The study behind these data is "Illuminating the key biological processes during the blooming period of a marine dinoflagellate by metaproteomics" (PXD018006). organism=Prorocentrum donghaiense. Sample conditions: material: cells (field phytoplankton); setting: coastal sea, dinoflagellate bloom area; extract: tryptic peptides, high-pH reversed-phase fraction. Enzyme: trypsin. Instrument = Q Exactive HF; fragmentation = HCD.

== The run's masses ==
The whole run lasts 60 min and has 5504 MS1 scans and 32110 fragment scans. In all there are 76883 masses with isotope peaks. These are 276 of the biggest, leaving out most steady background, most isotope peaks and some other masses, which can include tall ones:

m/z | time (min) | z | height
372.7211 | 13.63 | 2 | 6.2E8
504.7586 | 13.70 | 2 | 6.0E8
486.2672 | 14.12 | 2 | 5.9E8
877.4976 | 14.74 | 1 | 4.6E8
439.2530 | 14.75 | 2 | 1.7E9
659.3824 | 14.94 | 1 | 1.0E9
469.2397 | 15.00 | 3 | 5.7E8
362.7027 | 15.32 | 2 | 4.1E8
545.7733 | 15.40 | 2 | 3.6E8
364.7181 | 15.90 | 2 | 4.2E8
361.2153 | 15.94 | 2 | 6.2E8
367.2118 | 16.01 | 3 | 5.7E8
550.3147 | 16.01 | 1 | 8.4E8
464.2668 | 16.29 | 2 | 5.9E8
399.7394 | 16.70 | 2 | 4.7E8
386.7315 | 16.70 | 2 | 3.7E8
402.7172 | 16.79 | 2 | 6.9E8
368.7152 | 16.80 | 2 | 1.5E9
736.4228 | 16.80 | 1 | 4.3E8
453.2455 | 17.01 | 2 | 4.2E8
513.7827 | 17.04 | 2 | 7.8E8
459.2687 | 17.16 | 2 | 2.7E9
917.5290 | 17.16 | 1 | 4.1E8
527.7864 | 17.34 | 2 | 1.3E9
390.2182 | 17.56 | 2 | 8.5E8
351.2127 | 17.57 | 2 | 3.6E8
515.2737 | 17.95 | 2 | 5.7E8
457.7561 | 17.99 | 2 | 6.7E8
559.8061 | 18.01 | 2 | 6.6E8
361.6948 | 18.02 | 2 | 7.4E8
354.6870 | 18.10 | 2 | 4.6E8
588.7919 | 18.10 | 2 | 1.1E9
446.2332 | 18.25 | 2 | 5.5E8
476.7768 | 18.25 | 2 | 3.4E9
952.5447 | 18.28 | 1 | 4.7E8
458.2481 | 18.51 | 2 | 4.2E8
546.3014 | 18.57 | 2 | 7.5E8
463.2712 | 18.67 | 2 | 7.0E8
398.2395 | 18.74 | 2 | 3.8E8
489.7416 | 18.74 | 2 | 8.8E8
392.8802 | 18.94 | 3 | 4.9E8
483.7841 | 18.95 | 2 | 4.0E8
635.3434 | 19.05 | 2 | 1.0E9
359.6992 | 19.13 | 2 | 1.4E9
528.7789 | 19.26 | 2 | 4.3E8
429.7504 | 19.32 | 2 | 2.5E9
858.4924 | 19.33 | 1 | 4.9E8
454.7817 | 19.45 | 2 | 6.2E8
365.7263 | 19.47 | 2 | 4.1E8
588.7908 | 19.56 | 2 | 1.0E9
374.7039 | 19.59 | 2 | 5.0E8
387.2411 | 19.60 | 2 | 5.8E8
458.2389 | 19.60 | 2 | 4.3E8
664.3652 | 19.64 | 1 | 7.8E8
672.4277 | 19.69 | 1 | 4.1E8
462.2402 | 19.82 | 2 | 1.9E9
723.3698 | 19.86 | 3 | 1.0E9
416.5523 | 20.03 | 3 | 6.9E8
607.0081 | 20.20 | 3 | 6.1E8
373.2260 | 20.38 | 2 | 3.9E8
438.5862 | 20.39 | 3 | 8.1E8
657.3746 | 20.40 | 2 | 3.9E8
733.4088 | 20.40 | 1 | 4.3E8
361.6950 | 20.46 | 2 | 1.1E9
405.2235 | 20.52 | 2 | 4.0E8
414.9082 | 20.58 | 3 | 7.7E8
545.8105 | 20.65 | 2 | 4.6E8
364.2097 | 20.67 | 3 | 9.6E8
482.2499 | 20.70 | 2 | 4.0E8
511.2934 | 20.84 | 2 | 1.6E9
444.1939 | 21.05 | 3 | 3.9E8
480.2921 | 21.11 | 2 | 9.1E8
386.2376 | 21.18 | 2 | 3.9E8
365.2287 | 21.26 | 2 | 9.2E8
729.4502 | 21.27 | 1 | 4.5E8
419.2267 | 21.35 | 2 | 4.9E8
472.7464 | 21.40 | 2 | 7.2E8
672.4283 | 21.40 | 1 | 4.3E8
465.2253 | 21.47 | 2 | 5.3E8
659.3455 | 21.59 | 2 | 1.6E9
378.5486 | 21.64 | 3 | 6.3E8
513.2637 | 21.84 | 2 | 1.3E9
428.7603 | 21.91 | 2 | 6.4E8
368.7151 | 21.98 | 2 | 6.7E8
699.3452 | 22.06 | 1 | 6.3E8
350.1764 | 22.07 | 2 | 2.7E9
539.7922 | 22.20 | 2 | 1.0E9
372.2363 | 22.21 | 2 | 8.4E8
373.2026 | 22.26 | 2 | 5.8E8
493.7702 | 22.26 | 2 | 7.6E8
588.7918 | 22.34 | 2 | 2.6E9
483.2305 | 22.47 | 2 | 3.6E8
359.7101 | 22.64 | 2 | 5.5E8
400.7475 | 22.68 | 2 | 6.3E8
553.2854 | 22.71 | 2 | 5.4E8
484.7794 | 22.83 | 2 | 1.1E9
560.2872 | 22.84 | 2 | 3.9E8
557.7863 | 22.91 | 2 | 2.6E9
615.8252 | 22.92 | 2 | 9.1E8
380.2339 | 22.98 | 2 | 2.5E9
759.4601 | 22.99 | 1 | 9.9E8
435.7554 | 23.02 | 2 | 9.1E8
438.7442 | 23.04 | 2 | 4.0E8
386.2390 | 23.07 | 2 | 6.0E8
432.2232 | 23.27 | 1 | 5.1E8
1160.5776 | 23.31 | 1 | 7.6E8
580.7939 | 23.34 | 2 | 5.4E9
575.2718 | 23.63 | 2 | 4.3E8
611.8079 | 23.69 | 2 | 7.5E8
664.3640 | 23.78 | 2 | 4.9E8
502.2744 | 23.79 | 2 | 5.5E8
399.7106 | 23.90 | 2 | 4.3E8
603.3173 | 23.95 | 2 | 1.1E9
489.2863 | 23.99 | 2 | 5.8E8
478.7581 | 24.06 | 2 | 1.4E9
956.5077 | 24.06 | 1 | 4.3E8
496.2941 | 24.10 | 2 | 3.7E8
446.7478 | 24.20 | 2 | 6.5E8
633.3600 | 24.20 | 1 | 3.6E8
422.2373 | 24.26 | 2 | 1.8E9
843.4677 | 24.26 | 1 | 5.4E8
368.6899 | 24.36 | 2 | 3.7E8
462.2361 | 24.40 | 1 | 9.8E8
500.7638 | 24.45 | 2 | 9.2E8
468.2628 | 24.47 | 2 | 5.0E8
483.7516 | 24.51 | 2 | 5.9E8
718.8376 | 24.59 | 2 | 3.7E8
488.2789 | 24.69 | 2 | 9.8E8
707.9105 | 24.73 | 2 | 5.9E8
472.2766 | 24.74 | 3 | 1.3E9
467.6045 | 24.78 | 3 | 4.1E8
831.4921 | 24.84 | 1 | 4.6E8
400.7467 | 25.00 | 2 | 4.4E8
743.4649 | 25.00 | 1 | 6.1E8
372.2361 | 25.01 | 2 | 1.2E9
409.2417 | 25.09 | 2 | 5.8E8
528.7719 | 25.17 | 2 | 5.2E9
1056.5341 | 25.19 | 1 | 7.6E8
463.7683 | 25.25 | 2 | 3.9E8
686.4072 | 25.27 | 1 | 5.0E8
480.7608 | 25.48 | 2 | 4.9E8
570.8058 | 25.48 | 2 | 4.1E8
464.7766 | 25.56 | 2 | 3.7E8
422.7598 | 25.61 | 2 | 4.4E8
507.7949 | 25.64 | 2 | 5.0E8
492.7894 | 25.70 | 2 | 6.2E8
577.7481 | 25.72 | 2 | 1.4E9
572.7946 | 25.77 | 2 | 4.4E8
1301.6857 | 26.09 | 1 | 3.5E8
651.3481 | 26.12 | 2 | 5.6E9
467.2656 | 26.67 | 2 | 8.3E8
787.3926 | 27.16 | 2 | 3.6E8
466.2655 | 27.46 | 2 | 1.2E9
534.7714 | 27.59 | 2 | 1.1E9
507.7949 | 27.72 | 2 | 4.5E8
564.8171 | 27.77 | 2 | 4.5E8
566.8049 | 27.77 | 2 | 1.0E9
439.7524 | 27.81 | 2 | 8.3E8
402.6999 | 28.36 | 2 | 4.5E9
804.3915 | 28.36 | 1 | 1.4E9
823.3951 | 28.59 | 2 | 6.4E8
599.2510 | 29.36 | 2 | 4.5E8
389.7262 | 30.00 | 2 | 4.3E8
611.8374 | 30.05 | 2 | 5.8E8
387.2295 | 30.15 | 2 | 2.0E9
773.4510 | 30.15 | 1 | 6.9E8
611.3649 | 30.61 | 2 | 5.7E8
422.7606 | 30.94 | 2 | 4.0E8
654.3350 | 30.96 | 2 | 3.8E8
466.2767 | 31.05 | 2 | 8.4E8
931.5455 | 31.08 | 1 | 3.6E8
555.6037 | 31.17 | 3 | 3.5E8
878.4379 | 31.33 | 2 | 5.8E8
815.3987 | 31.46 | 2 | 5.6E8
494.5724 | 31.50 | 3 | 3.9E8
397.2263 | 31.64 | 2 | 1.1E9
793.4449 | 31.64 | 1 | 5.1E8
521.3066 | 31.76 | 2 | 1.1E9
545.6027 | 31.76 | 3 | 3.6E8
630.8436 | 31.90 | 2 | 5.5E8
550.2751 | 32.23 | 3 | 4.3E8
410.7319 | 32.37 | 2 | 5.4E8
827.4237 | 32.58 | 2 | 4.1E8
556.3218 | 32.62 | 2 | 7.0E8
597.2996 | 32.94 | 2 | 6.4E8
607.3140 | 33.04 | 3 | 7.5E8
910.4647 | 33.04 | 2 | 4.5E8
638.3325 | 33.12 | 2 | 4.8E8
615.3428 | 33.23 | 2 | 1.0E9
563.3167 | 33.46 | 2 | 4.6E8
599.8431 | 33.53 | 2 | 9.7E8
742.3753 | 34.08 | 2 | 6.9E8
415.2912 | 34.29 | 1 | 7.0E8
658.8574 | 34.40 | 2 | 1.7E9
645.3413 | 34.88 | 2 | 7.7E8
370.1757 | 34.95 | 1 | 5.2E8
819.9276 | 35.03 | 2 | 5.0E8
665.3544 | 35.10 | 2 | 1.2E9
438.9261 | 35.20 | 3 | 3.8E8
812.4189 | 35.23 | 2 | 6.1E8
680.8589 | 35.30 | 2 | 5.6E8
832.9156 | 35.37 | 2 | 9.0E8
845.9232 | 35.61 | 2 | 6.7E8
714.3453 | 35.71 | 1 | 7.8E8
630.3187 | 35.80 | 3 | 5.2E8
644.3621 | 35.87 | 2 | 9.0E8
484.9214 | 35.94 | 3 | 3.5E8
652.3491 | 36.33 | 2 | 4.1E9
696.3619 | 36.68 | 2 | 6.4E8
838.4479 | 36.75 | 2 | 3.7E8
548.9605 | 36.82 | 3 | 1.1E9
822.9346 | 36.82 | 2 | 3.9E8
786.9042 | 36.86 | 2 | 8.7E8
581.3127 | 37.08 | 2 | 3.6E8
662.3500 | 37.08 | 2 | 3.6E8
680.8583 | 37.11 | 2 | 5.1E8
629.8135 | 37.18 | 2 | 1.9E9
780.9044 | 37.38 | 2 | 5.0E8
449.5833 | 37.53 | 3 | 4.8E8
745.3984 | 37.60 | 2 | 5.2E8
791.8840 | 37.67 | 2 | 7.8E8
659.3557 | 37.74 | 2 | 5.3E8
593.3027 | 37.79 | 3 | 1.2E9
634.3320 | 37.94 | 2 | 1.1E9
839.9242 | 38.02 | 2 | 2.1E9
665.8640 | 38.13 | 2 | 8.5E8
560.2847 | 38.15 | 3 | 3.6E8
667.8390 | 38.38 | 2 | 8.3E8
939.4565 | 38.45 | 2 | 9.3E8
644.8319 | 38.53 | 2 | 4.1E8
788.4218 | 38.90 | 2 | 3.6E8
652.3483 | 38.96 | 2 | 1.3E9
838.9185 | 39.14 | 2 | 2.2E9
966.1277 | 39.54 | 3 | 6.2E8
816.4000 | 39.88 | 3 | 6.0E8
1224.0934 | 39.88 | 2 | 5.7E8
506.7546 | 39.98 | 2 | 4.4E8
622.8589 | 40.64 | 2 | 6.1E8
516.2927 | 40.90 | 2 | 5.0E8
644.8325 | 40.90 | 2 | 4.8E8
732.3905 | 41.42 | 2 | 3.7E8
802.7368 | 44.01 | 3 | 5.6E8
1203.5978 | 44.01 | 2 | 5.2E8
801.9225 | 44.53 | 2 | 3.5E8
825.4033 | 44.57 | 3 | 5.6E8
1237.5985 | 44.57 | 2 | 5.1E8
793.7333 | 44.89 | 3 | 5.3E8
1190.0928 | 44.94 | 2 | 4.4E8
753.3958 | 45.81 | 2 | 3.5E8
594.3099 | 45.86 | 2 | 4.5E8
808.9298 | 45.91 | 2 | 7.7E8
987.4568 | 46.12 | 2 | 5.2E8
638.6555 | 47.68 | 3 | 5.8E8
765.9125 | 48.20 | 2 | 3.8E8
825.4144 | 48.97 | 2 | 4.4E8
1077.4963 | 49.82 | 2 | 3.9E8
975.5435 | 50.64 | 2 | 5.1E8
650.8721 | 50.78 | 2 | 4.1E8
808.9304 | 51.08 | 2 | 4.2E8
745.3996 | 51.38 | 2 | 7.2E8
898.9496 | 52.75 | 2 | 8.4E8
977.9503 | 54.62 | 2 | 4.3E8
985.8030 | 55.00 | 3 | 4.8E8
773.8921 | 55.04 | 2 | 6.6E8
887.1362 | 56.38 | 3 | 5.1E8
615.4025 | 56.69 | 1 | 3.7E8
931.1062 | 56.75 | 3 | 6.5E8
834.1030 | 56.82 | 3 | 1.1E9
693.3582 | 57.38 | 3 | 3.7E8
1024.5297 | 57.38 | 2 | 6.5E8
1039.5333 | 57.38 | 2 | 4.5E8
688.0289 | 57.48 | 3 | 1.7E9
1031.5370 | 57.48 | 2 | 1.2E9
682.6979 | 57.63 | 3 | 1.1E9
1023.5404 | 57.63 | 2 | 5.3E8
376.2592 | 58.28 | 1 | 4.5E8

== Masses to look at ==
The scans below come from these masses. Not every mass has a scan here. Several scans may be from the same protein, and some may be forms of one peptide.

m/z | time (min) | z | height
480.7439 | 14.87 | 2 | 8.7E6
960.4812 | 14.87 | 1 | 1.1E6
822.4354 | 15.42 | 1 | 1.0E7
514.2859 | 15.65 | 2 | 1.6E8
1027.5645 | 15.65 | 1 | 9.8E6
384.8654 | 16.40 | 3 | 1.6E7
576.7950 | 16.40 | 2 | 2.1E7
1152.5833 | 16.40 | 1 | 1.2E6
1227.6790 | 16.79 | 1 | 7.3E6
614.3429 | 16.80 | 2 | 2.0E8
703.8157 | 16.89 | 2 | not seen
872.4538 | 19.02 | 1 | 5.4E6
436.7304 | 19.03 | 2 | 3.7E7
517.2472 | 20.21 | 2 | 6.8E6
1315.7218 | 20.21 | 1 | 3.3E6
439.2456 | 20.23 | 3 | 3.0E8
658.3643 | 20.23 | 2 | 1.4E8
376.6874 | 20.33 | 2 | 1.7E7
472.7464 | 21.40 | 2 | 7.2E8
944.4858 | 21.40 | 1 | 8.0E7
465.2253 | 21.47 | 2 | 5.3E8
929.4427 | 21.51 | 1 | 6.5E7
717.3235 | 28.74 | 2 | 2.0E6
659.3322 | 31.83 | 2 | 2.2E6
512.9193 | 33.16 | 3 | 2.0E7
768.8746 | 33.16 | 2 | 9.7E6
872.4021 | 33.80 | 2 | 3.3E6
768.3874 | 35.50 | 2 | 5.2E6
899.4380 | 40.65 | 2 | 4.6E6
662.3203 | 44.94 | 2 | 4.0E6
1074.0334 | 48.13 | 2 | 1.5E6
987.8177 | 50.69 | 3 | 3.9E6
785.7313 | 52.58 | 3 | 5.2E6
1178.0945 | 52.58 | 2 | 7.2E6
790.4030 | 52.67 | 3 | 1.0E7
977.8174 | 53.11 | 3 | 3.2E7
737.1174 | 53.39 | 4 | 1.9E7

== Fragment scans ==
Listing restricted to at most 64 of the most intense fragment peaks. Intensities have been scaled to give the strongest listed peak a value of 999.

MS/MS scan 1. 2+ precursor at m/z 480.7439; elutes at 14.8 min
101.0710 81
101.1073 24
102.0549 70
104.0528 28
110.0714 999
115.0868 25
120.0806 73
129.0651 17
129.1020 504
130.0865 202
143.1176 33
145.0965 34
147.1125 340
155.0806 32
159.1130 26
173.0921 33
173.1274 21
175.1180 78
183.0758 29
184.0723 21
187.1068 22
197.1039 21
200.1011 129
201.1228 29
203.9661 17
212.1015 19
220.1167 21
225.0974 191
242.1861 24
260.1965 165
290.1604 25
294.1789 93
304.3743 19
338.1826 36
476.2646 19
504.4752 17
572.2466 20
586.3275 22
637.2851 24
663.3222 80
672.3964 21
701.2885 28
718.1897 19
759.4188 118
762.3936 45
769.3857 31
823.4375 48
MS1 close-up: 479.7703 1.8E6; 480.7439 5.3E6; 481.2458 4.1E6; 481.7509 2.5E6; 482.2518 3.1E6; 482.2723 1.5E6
Fragment annotation: 147.1125 y1, 260.1965 y2, 476.2646 y4, 225.0974 b2, 338.1826 b3, 572.2466 b5, 701.2885 b6, 129.1020 y1-H2O, 130.0865 y1-NH3, 242.1861 y2-H2O, 759.4188 y7-CH4SO, 197.1039 a2, 173.1274 SI-CO internal, 201.1228 SI internal, 101.1073 imm. K, 102.0549 imm. E, 104.0528 imm. M, 110.0714 imm. H
Rank 1: HSIM(ox)SELK
Estimated confidence: 99%
Could also be: none close

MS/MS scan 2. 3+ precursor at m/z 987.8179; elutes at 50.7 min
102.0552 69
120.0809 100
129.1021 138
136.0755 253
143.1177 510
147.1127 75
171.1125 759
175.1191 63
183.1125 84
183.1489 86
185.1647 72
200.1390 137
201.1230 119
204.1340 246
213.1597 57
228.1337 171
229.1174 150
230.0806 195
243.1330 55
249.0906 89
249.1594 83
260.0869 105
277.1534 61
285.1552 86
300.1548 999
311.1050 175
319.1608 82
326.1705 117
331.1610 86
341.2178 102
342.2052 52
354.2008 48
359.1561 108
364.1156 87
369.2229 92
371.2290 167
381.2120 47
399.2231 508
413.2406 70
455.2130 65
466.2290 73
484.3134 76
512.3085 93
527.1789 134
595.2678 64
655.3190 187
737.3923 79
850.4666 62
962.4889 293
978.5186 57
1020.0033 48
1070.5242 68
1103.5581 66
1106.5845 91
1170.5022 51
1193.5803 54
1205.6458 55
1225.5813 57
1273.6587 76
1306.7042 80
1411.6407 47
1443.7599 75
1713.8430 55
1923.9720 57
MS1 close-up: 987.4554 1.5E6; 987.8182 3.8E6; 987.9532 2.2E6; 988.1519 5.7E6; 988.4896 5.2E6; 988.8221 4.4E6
Fragment annotation: 147.1127 y1, 204.1340 y2, 319.1608 y3, 466.2290 y4, 595.2678 y5, 850.4666 y7, 978.5186 y8, 1106.5845 y9, 1205.6458 y10, 1306.7042 y11, 1713.8430 y14, 1923.9720 y16, 962.4889 y16(2+), 1020.0033 y17(2+), 1070.5242 y18(2+), 1225.5813 y20(2+), 171.1125 b2, 300.1548 b3, 399.2231 b4, 512.3085 b5, 129.1021 y1-H2O, 1193.5803 y20-CH4SO(2+), 381.2120 b4-H2O, 143.1177 a2, 371.2290 a4, 484.3134 a5, 183.1125 TV-H2O internal, 185.1647 VL-CO internal, 200.1390 VQ-CO internal, 201.1230 TV internal, 213.1597 VL internal, 228.1337 VQ internal, 229.1174 EV internal, 243.1330 LE internal, 249.0906 M(ox)T internal, 249.1594 LY-CO internal, 277.1534 LY internal, 311.1050 YM(ox) internal, 326.1705 DPI internal, 342.2052 LEV internal, 364.1156 M(ox)TD internal, 455.2130 PIDE internal, 527.1789 YM(ox)TD internal, 102.0552 imm. E, 120.0809 imm. F, 136.0755 imm. Y
Rank 1: GLEVLYM(ox)TDPIDEYTVQQLK(me)EFDGK
Estimated confidence: 80%
Could also be: GLEVLYM(ox)TDPIDEYTVQQLKE(me)FDGK, 5%
Localization is not certain.

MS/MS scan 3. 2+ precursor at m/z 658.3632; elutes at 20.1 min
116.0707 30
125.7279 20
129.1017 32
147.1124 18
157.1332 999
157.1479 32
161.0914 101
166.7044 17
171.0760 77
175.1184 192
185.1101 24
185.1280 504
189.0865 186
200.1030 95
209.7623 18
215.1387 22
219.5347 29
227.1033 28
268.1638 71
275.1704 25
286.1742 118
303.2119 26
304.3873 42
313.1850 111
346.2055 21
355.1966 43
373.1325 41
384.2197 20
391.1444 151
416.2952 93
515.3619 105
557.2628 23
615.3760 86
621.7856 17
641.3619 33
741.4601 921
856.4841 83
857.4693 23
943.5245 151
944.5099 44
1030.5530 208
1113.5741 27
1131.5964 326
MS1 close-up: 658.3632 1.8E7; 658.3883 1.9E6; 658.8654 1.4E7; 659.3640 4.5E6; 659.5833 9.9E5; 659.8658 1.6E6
Fragment annotation: 175.1184 y1, 303.2119 y2, 416.2952 y3, 515.3619 y4, 741.4601 y6, 856.4841 y7, 943.5245 y8, 1030.5530 y9, 1131.5964 y10, 185.1280 b2, 286.1742 b3, 1113.5741 y10-H2O, 268.1638 b3-H2O, 355.1966 b4-H2O, 557.2628 b6-H2O, 157.1332 a2, 161.0914 TS-CO internal, 171.0760 TS-H2O internal, 189.0865 TS internal, 215.1387 IT internal, 227.1033 PE internal, 391.1444 TSSD internal
Rank 1: AITSSDPEVLKR
Estimated confidence: 99%
Could also be: none close

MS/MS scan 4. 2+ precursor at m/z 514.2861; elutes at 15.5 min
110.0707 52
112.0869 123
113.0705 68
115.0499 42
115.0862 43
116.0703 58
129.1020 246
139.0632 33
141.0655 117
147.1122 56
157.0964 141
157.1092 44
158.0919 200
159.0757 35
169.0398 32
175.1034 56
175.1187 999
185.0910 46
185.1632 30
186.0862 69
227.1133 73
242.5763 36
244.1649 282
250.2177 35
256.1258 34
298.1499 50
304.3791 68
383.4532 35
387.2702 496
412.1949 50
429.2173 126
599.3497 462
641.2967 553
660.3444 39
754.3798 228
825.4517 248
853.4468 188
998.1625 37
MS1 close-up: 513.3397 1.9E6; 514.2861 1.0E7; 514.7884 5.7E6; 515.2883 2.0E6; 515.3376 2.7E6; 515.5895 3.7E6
Fragment annotation: 175.1187 y1, 387.2702 y3, 599.3497 y5, 115.0499 b2, 186.0862 b3, 429.2173 b5, 641.2967 b7, 754.3798 b8, 853.4468 b9, 157.1092 y1-H2O, 825.4517 y7-NH3, 412.1949 b5-NH3, 158.0919 a3, 141.0655 AS-H2O internal, 159.0757 AS internal, 112.0869 imm. R-NH3
Rank 1: GGASRPDLVR
Estimated confidence: 98%
Could also be: none close

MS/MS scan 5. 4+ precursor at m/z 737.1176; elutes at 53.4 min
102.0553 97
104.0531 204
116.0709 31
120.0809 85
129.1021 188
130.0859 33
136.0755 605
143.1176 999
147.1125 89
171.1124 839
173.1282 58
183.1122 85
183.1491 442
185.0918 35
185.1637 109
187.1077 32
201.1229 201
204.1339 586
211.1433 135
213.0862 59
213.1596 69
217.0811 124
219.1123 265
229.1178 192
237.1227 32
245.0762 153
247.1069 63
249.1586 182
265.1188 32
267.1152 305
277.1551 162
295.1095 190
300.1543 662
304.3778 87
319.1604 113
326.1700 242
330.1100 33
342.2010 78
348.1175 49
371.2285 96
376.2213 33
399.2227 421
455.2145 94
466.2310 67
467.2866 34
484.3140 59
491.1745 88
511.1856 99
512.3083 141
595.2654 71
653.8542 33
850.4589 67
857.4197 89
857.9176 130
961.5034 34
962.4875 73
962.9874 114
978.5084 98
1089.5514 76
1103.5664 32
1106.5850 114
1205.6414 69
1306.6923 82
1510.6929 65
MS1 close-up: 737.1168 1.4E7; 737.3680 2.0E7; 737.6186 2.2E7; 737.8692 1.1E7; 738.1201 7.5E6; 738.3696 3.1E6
Fragment annotation: 147.1125 y1, 204.1339 y2, 319.1604 y3, 466.2310 y4, 595.2654 y5, 850.4589 y7, 978.5084 y8, 1106.5850 y9, 1205.6414 y10, 1306.6923 y11, 653.8542 y11(2+), 857.4197 y14(2+), 962.4875 y16(2+), 171.1124 b2, 300.1543 b3, 399.2227 b4, 512.3083 b5, 129.1021 y1-H2O, 130.0859 y1-NH3, 187.1077 y2-NH3, 961.5034 y8-NH3, 1089.5514 y9-NH3, 143.1176 a2, 371.2285 a4, 484.3140 a5, 173.1282 TV-CO internal, 183.1122 TV-H2O internal, 183.1491 PI-CO internal, 185.0918 DP-CO internal, 185.1637 VL-CO internal, 201.1229 TV internal, 211.1433 PI internal, 213.0862 DP internal, 213.1596 VL internal, 217.0811 TD internal, 229.1178 EV internal, 237.1227 YT-CO internal, 245.0762 DE internal, 247.1069 YT-H2O internal, 249.1586 LY-CO internal, 265.1188 YT internal, 267.1152 YM-CO internal, 277.1551 LY internal, 295.1095 YM internal, 326.1700 DPI internal, 342.2010 LEV internal, 376.2213 VLY internal, 455.2145 PIDE internal, 511.1856 YMTD internal, 102.0553 imm. E, 104.0531 imm. M, 120.0809 imm. F, 136.0755 imm. Y, 857.9176 y14(2+) M+1, 962.9874 y16(2+) M+1
Rank 1: GLEVLYMTDPIDEYTVQQLK(me)EFDGK
Estimated confidence: 80%
Could also be: GLEVLYMTDPIDEYTVQQLKE(me)FDGK, 10%
Localization is not certain.

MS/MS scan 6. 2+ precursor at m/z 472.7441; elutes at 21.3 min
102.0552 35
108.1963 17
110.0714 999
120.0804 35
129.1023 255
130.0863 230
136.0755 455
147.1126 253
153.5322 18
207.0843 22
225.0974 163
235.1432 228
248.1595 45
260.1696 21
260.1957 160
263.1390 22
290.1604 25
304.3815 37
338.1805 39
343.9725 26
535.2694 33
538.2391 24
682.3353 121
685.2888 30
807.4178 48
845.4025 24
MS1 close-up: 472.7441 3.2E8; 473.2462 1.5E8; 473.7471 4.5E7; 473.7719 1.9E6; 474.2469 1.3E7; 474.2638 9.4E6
Against scan 1, this peptide measures about 16.00 Da lighter. Recurring here: that scan's b2, b3, y1 and y2. Moved by the same mass: that scan's b6 to 685.2888.
Fragment annotation: 147.1126 y1, 260.1957 y2, 807.4178 y7, 225.0974 b2, 338.1805 b3, 685.2888 b6, 129.1023 y1-H2O, 130.0863 y1-NH3, 207.0843 b2-H2O, 538.2391 b5-H2O, 102.0552 imm. E, 110.0714 imm. H
Rank 1: HSIMSELK
Estimated confidence: 90%
Could also be: none close

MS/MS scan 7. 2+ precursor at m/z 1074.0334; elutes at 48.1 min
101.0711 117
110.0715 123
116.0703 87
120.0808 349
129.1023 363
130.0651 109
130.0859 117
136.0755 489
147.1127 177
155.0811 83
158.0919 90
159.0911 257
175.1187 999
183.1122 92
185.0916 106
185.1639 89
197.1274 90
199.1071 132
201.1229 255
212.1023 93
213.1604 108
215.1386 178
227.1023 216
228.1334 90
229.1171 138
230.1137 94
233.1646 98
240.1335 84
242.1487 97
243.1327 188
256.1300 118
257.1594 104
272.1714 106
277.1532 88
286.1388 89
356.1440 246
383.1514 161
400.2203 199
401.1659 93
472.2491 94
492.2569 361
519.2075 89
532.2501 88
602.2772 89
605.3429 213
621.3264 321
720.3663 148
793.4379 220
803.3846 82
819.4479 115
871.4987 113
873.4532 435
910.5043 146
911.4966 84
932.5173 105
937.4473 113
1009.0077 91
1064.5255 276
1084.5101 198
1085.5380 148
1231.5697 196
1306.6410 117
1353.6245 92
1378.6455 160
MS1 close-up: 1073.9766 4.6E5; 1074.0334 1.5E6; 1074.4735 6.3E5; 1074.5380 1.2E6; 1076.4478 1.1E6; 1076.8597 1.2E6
Fragment annotation: 175.1187 y1, 793.4379 y6, 1085.5380 y8, 621.3264 y9(2+), 873.4532 y13(2+), 1009.0077 y16(2+), 229.1171 b2, 286.1388 b3, 401.1659 b4, 1353.6245 b11, 158.0919 y1-NH3, 257.1594 y2-NH3, 383.1514 b4-H2O, 201.1229 a2, 1064.5255 precursor-H2O(2+), 136.0755 imm. Y, 159.0911 imm. W
Rank 1: EVGDIYLDRYEGWYLVR at M+1
Estimated confidence: 99%
Could also be: none close

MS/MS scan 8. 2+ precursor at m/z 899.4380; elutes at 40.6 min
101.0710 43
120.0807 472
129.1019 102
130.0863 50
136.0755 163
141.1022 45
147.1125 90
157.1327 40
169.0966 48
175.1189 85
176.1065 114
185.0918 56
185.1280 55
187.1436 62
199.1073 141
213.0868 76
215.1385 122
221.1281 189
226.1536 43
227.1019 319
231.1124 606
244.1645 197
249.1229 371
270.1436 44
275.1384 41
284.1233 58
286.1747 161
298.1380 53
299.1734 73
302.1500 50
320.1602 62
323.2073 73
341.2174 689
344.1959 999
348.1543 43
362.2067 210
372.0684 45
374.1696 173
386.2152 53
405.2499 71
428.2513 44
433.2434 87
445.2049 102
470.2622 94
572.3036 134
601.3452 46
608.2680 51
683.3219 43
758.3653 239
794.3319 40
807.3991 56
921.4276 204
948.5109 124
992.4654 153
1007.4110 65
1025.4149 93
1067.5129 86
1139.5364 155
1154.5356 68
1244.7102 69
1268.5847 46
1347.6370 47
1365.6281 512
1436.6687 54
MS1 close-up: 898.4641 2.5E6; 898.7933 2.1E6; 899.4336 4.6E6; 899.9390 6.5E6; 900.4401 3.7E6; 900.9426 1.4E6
Fragment annotation: 147.1125 y1, 244.1645 y2, 341.2174 y3, 428.2513 y4, 572.3036 y6, 758.3653 y8, 921.4276 y9, 992.4654 y10, 1139.5364 y11, 1268.5847 y12, 1365.6281 y13, 683.3219 y13(2+), 1436.6687 y14, 249.1229 b2, 362.2067 b3, 433.2434 b4, 129.1019 y1-H2O, 130.0863 y1-NH3, 226.1536 y2-H2O, 323.2073 y3-H2O, 231.1124 b2-H2O, 344.1959 b3-H2O, 221.1281 a2, 405.2499 a4, 141.1022 AP-CO internal, 157.1327 LA-CO internal, 169.0966 AP internal, 185.0918 SP internal, 185.1280 LA internal, 187.1436 TL-CO internal, 199.1073 PE-CO internal, 215.1385 TL internal, 227.1019 PE internal, 286.1747 TLA internal, 298.1380 APE internal, 348.1543 EFA internal, 374.1696 PEF internal, 445.2049 APEF internal, 608.2680 PEFAY internal, 120.0807 imm. F, 136.0755 imm. Y
Rank 1: FTLAPEFAYGESGSPPK
Estimated confidence: 99%
Could also be: none close

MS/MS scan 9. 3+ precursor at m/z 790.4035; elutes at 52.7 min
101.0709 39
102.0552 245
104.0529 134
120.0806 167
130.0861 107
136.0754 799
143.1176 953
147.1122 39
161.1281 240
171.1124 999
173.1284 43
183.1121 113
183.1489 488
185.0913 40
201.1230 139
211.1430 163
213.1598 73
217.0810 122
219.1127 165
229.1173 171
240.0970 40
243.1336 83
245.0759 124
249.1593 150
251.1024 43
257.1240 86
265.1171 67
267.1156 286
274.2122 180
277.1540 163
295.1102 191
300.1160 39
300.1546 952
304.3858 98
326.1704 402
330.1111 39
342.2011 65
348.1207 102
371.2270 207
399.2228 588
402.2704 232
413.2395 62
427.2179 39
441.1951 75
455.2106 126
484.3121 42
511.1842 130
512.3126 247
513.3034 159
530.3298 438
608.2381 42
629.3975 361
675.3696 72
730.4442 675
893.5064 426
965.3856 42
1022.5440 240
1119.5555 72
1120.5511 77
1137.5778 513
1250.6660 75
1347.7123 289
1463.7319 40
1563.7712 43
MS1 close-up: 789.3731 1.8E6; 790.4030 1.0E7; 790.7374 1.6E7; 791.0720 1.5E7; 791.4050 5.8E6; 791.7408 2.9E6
Fragment annotation: none made
Rank 1: no reliable match

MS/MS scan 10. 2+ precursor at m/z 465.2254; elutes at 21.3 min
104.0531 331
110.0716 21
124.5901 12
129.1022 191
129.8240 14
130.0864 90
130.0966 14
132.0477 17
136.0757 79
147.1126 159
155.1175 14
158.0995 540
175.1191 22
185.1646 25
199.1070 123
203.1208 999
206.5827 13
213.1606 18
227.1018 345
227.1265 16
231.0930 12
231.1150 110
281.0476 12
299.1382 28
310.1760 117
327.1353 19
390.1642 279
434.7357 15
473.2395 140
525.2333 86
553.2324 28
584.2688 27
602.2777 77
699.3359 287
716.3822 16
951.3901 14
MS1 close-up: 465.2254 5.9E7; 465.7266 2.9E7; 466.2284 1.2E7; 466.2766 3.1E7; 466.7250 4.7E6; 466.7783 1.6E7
Fragment annotation: 147.1126 y1, 310.1760 y2, 473.2395 y3, 602.2777 y4, 699.3359 y5, 231.1150 b2, 129.1022 y1-H2O, 130.0864 y1-NH3, 584.2688 y4-H2O, 203.1208 a2, 199.1070 PE-CO internal, 227.1018 PE internal, 299.1382 YY-CO internal, 327.1353 YY internal, 390.1642 PEY internal, 553.2324 PEYY internal, 104.0531 imm. M, 136.0757 imm. Y
Rank 1: MVPEYYK
Estimated confidence: 99%
Could also be: none close

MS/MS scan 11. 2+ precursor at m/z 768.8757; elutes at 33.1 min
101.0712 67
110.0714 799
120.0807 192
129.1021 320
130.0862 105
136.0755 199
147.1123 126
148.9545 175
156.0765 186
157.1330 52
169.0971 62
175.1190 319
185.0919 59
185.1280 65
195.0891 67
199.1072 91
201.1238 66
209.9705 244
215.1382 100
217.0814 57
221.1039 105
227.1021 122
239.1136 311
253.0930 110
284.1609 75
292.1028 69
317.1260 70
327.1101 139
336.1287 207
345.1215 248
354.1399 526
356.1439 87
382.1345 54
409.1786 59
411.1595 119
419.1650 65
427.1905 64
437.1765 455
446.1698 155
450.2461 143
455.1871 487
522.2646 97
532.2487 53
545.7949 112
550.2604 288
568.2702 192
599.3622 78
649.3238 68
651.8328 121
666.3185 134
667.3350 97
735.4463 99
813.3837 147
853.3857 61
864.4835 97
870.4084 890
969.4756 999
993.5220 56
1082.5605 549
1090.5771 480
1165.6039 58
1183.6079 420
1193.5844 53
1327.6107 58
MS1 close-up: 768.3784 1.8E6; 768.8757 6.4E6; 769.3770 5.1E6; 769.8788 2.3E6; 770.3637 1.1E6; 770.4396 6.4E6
Fragment annotation: 175.1190 y1, 450.2461 y3, 666.3185 y5, 813.3837 y6, 870.4084 y7, 969.4756 y8, 1082.5605 y9, 1183.6079 y10, 217.0814 b2, 354.1399 b3, 455.1871 b4, 568.2702 b5, 667.3350 b6, 853.3857 y7-NH3, 427.1905 y7-NH3(2+), 1165.6039 y10-H2O, 651.8328 y11-H2O(2+), 336.1287 b3-H2O, 437.1765 b4-H2O, 550.2604 b5-H2O, 649.3238 b6-H2O, 215.1382 TI internal, 221.1039 HT-H2O internal, 239.1136 HT internal, 253.0930 DH internal, 101.0712 imm. Q, 110.0714 imm. H, 120.0807 imm. F
Rank 1: TDHTIVGFSEFQR
Estimated confidence: 99%
Could also be: none close

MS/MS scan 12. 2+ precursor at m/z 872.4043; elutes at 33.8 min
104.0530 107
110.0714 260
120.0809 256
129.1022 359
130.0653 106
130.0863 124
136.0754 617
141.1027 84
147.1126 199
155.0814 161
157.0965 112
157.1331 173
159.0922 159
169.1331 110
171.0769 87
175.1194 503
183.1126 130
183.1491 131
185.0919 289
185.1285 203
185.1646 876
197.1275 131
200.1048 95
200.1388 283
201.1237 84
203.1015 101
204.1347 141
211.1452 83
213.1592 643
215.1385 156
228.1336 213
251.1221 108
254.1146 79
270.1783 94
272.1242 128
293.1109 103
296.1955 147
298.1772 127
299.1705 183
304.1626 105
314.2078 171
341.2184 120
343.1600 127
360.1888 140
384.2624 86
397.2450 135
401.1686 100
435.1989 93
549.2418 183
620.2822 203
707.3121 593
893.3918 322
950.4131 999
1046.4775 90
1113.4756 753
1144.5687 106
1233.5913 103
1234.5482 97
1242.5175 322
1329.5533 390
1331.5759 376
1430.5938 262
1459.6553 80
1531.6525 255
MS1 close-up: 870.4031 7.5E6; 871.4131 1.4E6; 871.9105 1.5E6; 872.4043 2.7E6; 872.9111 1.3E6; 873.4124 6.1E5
Fragment annotation: 175.1194 y1, 304.1626 y2, 435.1989 y3, 549.2418 y4, 620.2822 y5, 707.3121 y6, 893.3918 y7, 950.4131 y8, 1113.4756 y9, 1242.5175 y10, 1329.5533 y11, 1430.5938 y12, 1531.6525 y13, 213.1592 b2, 314.2078 b3, 296.1955 b3-H2O, 397.2450 b4-H2O, 185.1646 a2, 185.0919 TT-H2O internal, 197.1275 LT-H2O internal, 203.1015 TT internal, 215.1385 LT internal, 293.1109 EY internal, 104.0530 imm. M, 136.0754 imm. Y, 159.0922 imm. W
Rank 1: VLTTSEYGWSANMER
Estimated confidence: 99%
Could also be: none close

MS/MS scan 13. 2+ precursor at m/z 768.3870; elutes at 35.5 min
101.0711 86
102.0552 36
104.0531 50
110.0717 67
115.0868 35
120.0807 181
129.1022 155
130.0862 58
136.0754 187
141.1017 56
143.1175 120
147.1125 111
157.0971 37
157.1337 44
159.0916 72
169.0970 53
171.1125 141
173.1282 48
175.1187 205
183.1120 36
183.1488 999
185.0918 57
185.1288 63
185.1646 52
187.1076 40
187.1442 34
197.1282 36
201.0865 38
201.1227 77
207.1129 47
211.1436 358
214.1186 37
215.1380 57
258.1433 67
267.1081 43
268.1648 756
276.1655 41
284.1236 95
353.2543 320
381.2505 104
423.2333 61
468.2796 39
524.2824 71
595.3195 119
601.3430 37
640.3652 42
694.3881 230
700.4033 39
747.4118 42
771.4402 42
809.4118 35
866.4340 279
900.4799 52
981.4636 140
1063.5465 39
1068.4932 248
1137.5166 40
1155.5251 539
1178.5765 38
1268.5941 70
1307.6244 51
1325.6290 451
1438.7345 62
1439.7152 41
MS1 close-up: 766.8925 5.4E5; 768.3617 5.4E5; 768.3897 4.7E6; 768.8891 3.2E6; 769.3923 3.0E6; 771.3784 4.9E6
Fragment annotation: 175.1187 y1, 276.1655 y2, 423.2333 y3, 524.2824 y4, 595.3195 y5, 694.3881 y6, 809.4118 y7, 866.4340 y8, 981.4636 y9, 1068.4932 y10, 1155.5251 y11, 1268.5941 y12, 1325.6290 y13, 211.1436 b2, 268.1648 b3, 381.2505 b4, 468.2796 b5, 1137.5166 y11-H2O, 1307.6244 y13-H2O, 183.1488 a2, 353.2543 a4, 143.1175 LG-CO internal, 171.1125 LG internal, 173.1282 LS-CO internal, 183.1120 LS-H2O internal, 201.1227 LS internal, 258.1433 GLS internal, 120.0807 imm. F
Rank 1: PLGLSSDGDVATFTR
Estimated confidence: 99%
Could also be: none close

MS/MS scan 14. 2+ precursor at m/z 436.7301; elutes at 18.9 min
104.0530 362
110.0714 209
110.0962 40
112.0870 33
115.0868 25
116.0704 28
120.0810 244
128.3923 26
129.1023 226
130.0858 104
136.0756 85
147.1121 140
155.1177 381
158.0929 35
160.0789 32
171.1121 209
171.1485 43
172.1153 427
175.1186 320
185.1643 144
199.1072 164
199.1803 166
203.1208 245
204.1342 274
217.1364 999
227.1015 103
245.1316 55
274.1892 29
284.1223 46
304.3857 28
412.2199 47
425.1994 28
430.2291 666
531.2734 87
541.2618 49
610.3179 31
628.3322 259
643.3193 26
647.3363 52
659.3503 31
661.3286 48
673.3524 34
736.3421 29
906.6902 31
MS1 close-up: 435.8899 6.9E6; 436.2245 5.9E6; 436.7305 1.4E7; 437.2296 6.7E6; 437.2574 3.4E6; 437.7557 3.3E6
Fragment annotation: 147.1121 y1, 204.1342 y2, 430.2291 y4, 531.2734 y5, 628.3322 y6, 245.1316 b2, 129.1023 y1-H2O, 130.0858 y1-NH3, 412.2199 y4-H2O, 610.3179 y6-H2O, 217.1364 a2, 171.1121 PT-CO internal, 199.1072 PT internal, 227.1015 PE internal, 284.1223 PEG internal, 425.1994 PTPE internal, 104.0530 imm. M
Rank 1: MLPTPEGK
Estimated confidence: 90%
Could also be: none close

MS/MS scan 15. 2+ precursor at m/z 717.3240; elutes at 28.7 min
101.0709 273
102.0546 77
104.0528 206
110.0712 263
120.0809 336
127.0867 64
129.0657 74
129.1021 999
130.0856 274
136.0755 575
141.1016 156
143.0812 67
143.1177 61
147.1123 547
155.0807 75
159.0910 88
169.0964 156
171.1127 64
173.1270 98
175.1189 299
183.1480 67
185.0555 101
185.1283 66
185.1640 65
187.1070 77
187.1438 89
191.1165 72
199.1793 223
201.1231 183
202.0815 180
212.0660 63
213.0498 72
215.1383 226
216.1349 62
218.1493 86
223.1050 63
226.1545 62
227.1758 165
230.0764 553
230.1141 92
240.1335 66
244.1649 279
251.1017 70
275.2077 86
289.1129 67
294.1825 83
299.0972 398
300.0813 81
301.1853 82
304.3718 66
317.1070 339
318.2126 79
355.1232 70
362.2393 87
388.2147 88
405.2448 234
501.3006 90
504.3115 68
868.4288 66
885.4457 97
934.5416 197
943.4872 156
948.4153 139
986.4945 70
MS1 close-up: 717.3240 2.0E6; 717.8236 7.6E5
Fragment annotation: 147.1123 y1, 318.2126 y2, 405.2448 y3, 504.3115 y4, 885.4457 y7, 986.4945 y8, 230.0764 b2, 317.1070 b3, 129.1021 y1-H2O, 130.0856 y1-NH3, 301.1853 y2-NH3, 388.2147 y3-NH3, 212.0660 b2-H2O, 213.0498 b2-NH3, 299.0972 b3-H2O, 300.0813 b3-NH3, 202.0815 a2, 289.1129 a3, 104.0528 imm. M, 136.0755 imm. Y
Rank 1: DNSMTSYMVSK(carb)K
Estimated confidence: 90%
Could also be: none close

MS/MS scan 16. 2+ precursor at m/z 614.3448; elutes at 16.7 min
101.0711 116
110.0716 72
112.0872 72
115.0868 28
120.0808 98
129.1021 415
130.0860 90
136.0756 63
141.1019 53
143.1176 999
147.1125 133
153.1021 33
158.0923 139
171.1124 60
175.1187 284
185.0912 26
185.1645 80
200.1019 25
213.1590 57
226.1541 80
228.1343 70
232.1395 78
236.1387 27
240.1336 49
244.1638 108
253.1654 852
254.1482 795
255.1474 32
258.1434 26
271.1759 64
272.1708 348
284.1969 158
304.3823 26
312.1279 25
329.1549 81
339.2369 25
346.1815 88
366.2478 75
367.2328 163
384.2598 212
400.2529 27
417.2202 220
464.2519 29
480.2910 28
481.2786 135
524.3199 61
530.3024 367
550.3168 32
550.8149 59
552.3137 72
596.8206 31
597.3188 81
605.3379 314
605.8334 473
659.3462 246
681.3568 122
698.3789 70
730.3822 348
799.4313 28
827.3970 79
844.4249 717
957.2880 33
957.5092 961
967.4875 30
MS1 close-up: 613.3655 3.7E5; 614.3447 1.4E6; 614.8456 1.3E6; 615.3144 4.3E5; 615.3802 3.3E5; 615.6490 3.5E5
Fragment annotation: 175.1187 y1, 232.1395 y2, 346.1815 y3, 417.2202 y4, 530.3024 y5, 659.3462 y6, 730.3822 y7, 844.4249 y8, 957.5092 y9, 271.1759 b2, 384.2598 b3, 698.3789 b6, 158.0923 y1-NH3, 329.1549 y3-NH3, 827.3970 y8-NH3, 253.1654 b2-H2O, 254.1482 b2-NH3, 366.2478 b3-H2O, 367.2328 b3-NH3, 480.2910 b4-H2O, 481.2786 b4-NH3, 552.3137 b5-NH3, 681.3568 b6-NH3, 115.0868 a1, 605.3379 precursor-H2O(2+), 605.8334 precursor-NH3(2+), 228.1343 LN internal, 112.0872 imm. R-NH3
Rank 1: (carb)-VKLNAELANGR
Estimated confidence: 85%
Could also be: something else, 15%

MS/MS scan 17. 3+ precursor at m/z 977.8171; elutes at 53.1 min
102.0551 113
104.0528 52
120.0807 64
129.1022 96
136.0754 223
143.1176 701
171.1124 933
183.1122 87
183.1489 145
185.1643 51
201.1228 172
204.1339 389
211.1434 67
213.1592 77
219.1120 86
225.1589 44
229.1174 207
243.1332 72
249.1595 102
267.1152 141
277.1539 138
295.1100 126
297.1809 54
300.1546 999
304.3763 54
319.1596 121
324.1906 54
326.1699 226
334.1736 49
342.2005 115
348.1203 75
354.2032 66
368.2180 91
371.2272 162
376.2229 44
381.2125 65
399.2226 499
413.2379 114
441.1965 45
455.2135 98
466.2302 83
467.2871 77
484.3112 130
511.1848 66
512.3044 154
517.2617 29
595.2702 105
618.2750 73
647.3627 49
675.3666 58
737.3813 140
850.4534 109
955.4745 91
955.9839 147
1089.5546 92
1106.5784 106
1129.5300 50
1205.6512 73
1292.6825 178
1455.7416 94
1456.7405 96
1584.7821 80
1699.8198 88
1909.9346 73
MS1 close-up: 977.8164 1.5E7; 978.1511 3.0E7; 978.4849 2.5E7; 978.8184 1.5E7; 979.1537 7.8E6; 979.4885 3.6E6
Fragment annotation: 204.1339 y2, 319.1596 y3, 466.2302 y4, 595.2702 y5, 1292.6825 y11, 1455.7416 y12, 1584.7821 y13, 1699.8198 y14, 1909.9346 y16, 955.4745 y16(2+), 171.1124 b2, 300.1546 b3, 399.2226 b4, 512.3044 b5, 675.3666 b6, 129.1022 y1-H2O, 381.2125 b4-H2O, 143.1176 a2, 371.2272 a4, 484.3112 a5, 183.1122 TV-H2O internal, 183.1489 PI-CO internal, 185.1643 VL-CO internal, 201.1228 TV internal, 211.1434 PI internal, 213.1592 VL internal, 229.1174 EV internal, 243.1332 LE internal, 249.1595 LY-CO internal, 267.1152 YM-CO internal, 277.1539 LY internal, 295.1100 YM internal, 324.1906 LEV-H2O internal, 326.1699 DPI internal, 342.2005 LEV internal, 348.1203 MTD internal, 376.2229 VLY internal, 441.1965 DPID internal, 455.2135 PIDE internal, 511.1848 YMTD internal, 618.2750 PIDEY internal, 102.0551 imm. E, 104.0528 imm. M, 120.0807 imm. F, 136.0754 imm. Y, 955.9839 y16(2+) M+1, 1456.7405 y12 M+1
Rank 1: GLEVLYMTDPIDEYTVQQLKEFDGK
Estimated confidence: 99%
Could also be: none close

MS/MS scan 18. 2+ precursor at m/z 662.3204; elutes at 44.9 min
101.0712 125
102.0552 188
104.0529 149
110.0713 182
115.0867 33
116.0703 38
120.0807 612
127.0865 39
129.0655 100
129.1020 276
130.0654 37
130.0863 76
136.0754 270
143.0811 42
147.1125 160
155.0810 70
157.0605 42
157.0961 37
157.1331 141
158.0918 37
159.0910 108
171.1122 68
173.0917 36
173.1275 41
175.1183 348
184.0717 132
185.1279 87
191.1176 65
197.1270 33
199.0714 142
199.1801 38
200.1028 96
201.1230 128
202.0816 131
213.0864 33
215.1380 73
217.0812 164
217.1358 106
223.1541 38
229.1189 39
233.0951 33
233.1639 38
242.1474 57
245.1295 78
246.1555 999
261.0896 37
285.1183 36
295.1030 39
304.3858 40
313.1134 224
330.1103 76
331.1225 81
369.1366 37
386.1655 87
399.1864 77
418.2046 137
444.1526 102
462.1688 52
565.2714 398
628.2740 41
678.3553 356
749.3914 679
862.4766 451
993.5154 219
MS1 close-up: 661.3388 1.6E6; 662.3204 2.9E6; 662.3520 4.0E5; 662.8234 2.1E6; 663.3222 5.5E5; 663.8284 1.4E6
Fragment annotation: 175.1183 y1, 418.2046 y4, 565.2714 y5, 678.3553 y6, 749.3914 y7, 862.4766 y8, 993.5154 y9, 202.0816 b3, 331.1225 b4, 462.1688 b5, 158.0918 y1-NH3, 184.0717 b3-H2O, 313.1134 b4-H2O, 444.1526 b5-H2O, 628.2740 b7-H2O, 101.0712 GA-CO internal, 129.0655 GA internal, 157.1331 LA-CO internal, 185.1279 LA internal, 199.0714 SE-H2O internal, 217.0812 SE internal, 217.1358 ML-CO internal, 233.0951 EM-CO internal, 245.1295 ML internal, 261.0896 EM internal, 102.0552 imm. E, 104.0529 imm. M, 120.0807 imm. F
Rank 1: GGSEMLAIFGADR
Estimated confidence: 98%
Could also be: none close

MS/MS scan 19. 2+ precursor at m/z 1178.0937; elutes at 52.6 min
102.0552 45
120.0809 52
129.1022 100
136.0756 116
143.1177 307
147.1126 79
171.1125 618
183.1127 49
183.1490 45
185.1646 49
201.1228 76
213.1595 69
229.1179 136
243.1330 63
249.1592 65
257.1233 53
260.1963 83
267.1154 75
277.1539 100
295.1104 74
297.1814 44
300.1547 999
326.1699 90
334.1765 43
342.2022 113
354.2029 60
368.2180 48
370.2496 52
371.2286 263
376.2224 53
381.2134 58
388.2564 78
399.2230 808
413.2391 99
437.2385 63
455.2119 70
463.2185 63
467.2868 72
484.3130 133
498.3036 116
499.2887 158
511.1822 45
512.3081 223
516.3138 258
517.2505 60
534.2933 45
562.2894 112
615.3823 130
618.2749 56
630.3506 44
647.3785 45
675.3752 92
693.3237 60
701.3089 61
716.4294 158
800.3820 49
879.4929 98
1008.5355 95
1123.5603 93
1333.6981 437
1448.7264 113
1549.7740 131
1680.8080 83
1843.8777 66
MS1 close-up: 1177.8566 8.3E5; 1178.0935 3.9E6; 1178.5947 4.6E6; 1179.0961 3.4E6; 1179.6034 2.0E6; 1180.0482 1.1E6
Against scan 17, the neutral mass is about 576.26 Da lighter. The peaks in common include scan 17's b2, b3, b4, b5 and b6. Shifted by that mass: that scan's y11 to 716.4294 (y6 here), y12 to 879.4929 (y7 here), y13 to 1008.5355 (y8 here), y14 to 1123.5603 (y9 here), y16 to 1333.6981 (y11 here).
Fragment annotation: 147.1126 y1, 260.1963 y2, 388.2564 y3, 516.3138 y4, 615.3823 y5, 716.4294 y6, 879.4929 y7, 1008.5355 y8, 1123.5603 y9, 1333.6981 y11, 1448.7264 y12, 1549.7740 y13, 1680.8080 y14, 1843.8777 y15, 171.1125 b2, 300.1547 b3, 399.2230 b4, 512.3081 b5, 675.3752 b6, 129.1022 y1-H2O, 371.2286 y3-NH3, 498.3036 y4-H2O, 499.2887 y4-NH3, 381.2134 b4-H2O, 143.1177 a2, 484.3130 a5, 647.3785 a6, 183.1127 TV-H2O internal, 185.1646 VL-CO internal, 201.1228 TV internal, 213.1595 VL internal, 229.1179 EV internal, 243.1330 LE internal, 249.1592 LY-CO internal, 257.1233 QQ internal, 267.1154 YM-CO internal, 277.1539 LY internal, 295.1104 YM internal, 326.1699 DPI internal, 342.2022 LEV internal, 376.2224 VLY internal, 455.2119 PIDE internal, 511.1822 YMTD internal, 618.2749 PIDEY internal, 102.0552 imm. E, 136.0756 imm. Y
Rank 1: GLEVLYMTDPIDEYTVQQLK
Estimated confidence: 99%
Could also be: none close

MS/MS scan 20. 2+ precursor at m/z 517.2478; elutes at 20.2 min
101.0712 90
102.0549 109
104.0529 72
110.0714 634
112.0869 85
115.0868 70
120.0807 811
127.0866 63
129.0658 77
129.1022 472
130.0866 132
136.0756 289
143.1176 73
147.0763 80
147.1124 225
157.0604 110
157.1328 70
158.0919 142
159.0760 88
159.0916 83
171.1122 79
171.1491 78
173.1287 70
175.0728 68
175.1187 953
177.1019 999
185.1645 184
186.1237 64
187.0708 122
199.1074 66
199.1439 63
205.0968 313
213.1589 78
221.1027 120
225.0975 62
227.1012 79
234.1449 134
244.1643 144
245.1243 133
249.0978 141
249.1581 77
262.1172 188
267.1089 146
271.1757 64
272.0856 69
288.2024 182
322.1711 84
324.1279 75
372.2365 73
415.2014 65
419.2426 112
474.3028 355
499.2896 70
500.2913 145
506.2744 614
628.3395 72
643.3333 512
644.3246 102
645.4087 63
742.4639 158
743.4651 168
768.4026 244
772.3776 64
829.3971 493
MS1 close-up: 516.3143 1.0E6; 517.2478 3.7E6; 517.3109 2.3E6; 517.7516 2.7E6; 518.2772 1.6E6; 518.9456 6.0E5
Fragment annotation: 175.1187 y1, 288.2024 y2, 419.2426 y3, 506.2744 y4, 643.3333 y5, 322.1711 y5(2+), 772.3776 y6, 829.3971 y7, 415.2014 y7(2+), 205.0968 b2, 262.1172 b3, 158.0919 y1-NH3, 271.1757 y2-NH3, 245.1243 y4-NH3(2+), 177.1019 a2, 159.0760 GE-CO internal, 187.0708 GE internal, 225.0975 HS internal, 249.0978 EH-H2O internal, 267.1089 EH internal, 324.1279 GEH internal, 102.0549 imm. E, 104.0529 imm. M, 110.0714 imm. H, 112.0869 imm. R-NH3, 120.0807 imm. F
Rank 1: GFGEHSMIR
Estimated confidence: 99%
Could also be: none close

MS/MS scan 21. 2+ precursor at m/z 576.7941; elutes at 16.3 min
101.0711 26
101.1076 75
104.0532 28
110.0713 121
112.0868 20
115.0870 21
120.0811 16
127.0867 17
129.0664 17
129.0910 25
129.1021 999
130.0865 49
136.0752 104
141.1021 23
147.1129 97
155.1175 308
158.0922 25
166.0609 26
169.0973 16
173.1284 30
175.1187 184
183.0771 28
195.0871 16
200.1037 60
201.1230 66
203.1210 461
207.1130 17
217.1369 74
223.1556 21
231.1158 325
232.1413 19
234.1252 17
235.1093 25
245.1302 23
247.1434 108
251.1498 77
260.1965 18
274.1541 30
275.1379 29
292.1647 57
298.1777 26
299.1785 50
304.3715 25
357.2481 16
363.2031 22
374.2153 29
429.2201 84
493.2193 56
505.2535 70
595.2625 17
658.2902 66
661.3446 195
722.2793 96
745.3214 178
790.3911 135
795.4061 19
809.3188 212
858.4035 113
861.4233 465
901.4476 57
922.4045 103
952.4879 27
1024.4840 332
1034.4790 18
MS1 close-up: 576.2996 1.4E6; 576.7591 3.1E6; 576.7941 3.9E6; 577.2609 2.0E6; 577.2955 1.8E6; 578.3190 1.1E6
Fragment annotation: 175.1187 y1, 374.2153 y3, 505.2535 y4, 661.3446 y6, 790.3911 y7, 861.4233 y8, 1024.4840 y9, 292.1647 b2, 363.2031 b3, 275.1379 b5(2+), 158.0922 y1-NH3, 274.1541 b2-H2O, 101.1076 a1, 101.0711 imm. Q, 104.0532 imm. M, 112.0868 imm. R-NH3, 136.0752 imm. Y
Rank 1: KYAEGVMAQR
Estimated confidence: 99%
Could also be: none close

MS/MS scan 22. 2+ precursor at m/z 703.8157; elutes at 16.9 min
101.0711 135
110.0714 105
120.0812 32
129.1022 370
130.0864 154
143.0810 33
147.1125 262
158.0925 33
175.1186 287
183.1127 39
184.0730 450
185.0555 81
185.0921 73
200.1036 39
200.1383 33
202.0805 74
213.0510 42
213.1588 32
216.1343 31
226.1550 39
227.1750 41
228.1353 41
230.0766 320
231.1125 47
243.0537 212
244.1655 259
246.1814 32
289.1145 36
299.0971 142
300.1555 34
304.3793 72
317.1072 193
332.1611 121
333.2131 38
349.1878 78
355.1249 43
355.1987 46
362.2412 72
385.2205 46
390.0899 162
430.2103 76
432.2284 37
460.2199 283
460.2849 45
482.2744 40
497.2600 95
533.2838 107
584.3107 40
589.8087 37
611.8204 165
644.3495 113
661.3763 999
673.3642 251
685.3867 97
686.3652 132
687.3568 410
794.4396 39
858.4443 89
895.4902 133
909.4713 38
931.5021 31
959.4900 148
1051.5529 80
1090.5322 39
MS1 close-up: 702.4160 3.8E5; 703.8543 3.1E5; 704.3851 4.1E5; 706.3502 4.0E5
Compared with scan 15, this peptide measures about 27.02 Da lighter. The peaks in common include that scan's b2, b3 and y1. Moved by the same mass: that scan's y7 to 858.4443, y8 to 959.4900.
Fragment annotation: 147.1125 y1, 362.2412 y3, 858.4443 y7, 959.4900 y8, 1090.5322 y9, 230.0766 b2, 317.1072 b3, 129.1022 y1-H2O, 130.0864 y1-NH3, 794.4396 y7-CH4SO, 895.4902 y8-CH4SO, 213.0510 b2-NH3, 299.0971 b3-H2O, 202.0805 a2, 289.1145 a3
Rank 1: DNSMTSYM(ox)VSKK
Estimated confidence: 99%
Could also be: none close

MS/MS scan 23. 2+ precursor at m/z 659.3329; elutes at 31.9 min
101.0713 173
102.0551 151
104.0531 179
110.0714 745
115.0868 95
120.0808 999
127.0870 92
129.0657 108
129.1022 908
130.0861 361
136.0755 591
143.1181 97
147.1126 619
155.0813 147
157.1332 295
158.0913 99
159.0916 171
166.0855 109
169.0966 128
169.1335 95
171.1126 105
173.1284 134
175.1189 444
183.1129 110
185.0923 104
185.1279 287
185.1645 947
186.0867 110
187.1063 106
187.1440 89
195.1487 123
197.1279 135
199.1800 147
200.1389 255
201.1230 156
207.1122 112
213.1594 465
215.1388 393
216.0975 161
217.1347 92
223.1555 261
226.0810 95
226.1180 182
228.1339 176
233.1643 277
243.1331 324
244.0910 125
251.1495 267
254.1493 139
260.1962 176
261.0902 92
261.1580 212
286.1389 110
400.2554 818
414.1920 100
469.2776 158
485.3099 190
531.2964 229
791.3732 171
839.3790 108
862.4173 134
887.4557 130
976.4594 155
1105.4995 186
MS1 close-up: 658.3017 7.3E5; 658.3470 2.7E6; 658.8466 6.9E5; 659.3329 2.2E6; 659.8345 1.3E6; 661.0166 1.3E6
Fragment annotation: 147.1126 y1, 400.2554 y4, 531.2964 y5, 791.3732 y7, 862.4173 y8, 976.4594 y9, 1105.4995 y10, 213.1594 b2, 129.1022 y1-H2O, 130.0861 y1-NH3, 195.1487 b2-H2O, 185.1645 a2, 254.1493 PGV internal, 102.0551 imm. E, 104.0531 imm. M
Rank 1: VLENAMEMPGVK
Estimated confidence: 99%
Could also be: none close

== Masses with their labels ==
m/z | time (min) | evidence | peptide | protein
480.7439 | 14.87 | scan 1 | HSIM(ox)SELK | Histidine kinase/HSP90-like ATPase domain-containing protein (A0ABN9UXP0)
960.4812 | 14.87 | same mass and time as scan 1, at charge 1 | HSIM(ox)SELK | Histidine kinase/HSP90-like ATPase domain-containing protein (A0ABN9UXP0)
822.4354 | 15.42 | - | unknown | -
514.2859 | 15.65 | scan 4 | GGASRPDLVR | FAD-dependent oxidoreductase 2 FAD-binding domain-containing protein (A0ABN9P9B8)
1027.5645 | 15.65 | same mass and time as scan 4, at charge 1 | GGASRPDLVR | FAD-dependent oxidoreductase 2 FAD-binding domain-containing protein (A0ABN9P9B8)
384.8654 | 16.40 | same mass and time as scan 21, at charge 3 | KYAEGVMAQR | K Homology domain-containing protein (A0ABN9W5Z4)
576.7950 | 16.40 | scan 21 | KYAEGVMAQR | K Homology domain-containing protein (A0ABN9W5Z4)
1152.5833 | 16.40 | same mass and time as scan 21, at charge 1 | KYAEGVMAQR | K Homology domain-containing protein (A0ABN9W5Z4)
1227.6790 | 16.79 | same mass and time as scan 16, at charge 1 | (carb)-VKLNAELANGR | acpPC
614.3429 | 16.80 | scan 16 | (carb)-VKLNAELANGR | acpPC
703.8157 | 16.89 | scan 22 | DNSMTSYM(ox)VSKK | Histidine kinase/HSP90-like ATPase domain-containing protein (A0ABN9UXP0)
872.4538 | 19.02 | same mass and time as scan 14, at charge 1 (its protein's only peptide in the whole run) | MLPTPEGK | RRM domain-containing protein (A0ABN9RKM9) (rests on one peptide)
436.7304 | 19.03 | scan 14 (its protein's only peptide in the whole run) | MLPTPEGK | RRM domain-containing protein (A0ABN9RKM9) (rests on one peptide)
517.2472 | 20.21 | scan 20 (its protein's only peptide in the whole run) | GFGEHSMIR | CS domain-containing protein (A0ABN9YJK8) (rests on one peptide)
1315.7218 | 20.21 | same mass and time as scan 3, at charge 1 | AITSSDPEVLKR | acpPC
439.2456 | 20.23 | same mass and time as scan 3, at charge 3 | AITSSDPEVLKR | acpPC
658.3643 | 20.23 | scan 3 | AITSSDPEVLKR | acpPC
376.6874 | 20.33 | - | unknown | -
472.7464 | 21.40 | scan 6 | HSIMSELK | Histidine kinase/HSP90-like ATPase domain-containing protein (A0ABN9UXP0)
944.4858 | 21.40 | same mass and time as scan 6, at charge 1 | HSIMSELK | Histidine kinase/HSP90-like ATPase domain-containing protein (A0ABN9UXP0)
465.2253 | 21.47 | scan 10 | MVPEYYK | acpPC
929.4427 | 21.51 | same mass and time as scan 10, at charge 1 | MVPEYYK | acpPC
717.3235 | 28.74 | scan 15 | DNSMTSYMVSK(carb)K | Histidine kinase/HSP90-like ATPase domain-containing protein (A0ABN9UXP0)
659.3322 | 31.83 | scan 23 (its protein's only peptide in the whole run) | VLENAMEMPGVK | Tetratricopeptide repeat protein 21B (A0ABN9V9T1) (rests on one peptide)
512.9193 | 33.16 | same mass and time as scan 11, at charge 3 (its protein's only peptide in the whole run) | TDHTIVGFSEFQR | Rieske domain-containing protein (A0ABN9UPZ0) (rests on one peptide)
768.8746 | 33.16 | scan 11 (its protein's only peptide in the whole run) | TDHTIVGFSEFQR | Rieske domain-containing protein (A0ABN9UPZ0) (rests on one peptide)
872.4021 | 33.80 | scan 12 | VLTTSEYGWSANMER | Histidine kinase/HSP90-like ATPase domain-containing protein (A0ABN9UXP0)
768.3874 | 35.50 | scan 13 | PLGLSSDGDVATFTR | acpPC
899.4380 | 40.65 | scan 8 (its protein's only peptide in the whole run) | FTLAPEFAYGESGSPPK | peptidylprolyl isomerase (A0ABN9T4Q8) (rests on one peptide)
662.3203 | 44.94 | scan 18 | GGSEMLAIFGADR | K Homology domain-containing protein (A0ABN9W5Z4)
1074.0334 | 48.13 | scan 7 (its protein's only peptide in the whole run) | EVGDIYLDRYEGWYLVR at M+1 | methionine--tRNA ligase (A0ABN9TLV6) (rests on one peptide)
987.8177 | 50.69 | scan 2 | GLEVLYM(ox)TDPIDEYTVQQLK(me)EFDGK (site uncertain) | Histidine kinase/HSP90-like ATPase domain-containing protein (A0ABN9UXP0)
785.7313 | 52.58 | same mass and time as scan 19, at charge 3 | GLEVLYMTDPIDEYTVQQLK | Histidine kinase/HSP90-like ATPase domain-containing protein (A0ABN9UXP0)
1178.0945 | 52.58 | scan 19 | GLEVLYMTDPIDEYTVQQLK | Histidine kinase/HSP90-like ATPase domain-containing protein (A0ABN9UXP0)
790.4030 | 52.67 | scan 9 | unknown | -
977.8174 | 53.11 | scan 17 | GLEVLYMTDPIDEYTVQQLKEFDGK | Histidine kinase/HSP90-like ATPase domain-containing protein (A0ABN9UXP0)
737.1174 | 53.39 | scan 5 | GLEVLYMTDPIDEYTVQQLK(me)EFDGK (site uncertain) | Histidine kinase/HSP90-like ATPase domain-containing protein (A0ABN9UXP0)

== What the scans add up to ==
- Scans 1, 2, 5, 6, 12, 15, 17, 19 and 22: 5 peptides of Histidine kinase/HSP90-like ATPase domain-containing protein (PCOR1329_LOCUS51559, A0ABN9UXP0, Prorocentrum cordatum). These scans cover residues 494-518, 576-590, 599-610 and 618-625 of its 709 residues.
- Scans 3, 10, 13 and 16: 4 peptides of Chlorophyll a-chlorophyll c2-peridinin-protein (acpPC, A0A2U8YM03, Prorocentrum donghaiense). These scans cover residues 199-205, 287-297, 346-360 and 445-456 of its 498 residues.
- Scans 18 and 21: 2 peptides of K Homology domain-containing protein (PCOR1329_LOCUS64364, A0ABN9W5Z4, Prorocentrum cordatum). These scans cover residues 374-383 and 623-635 of its 842 residues.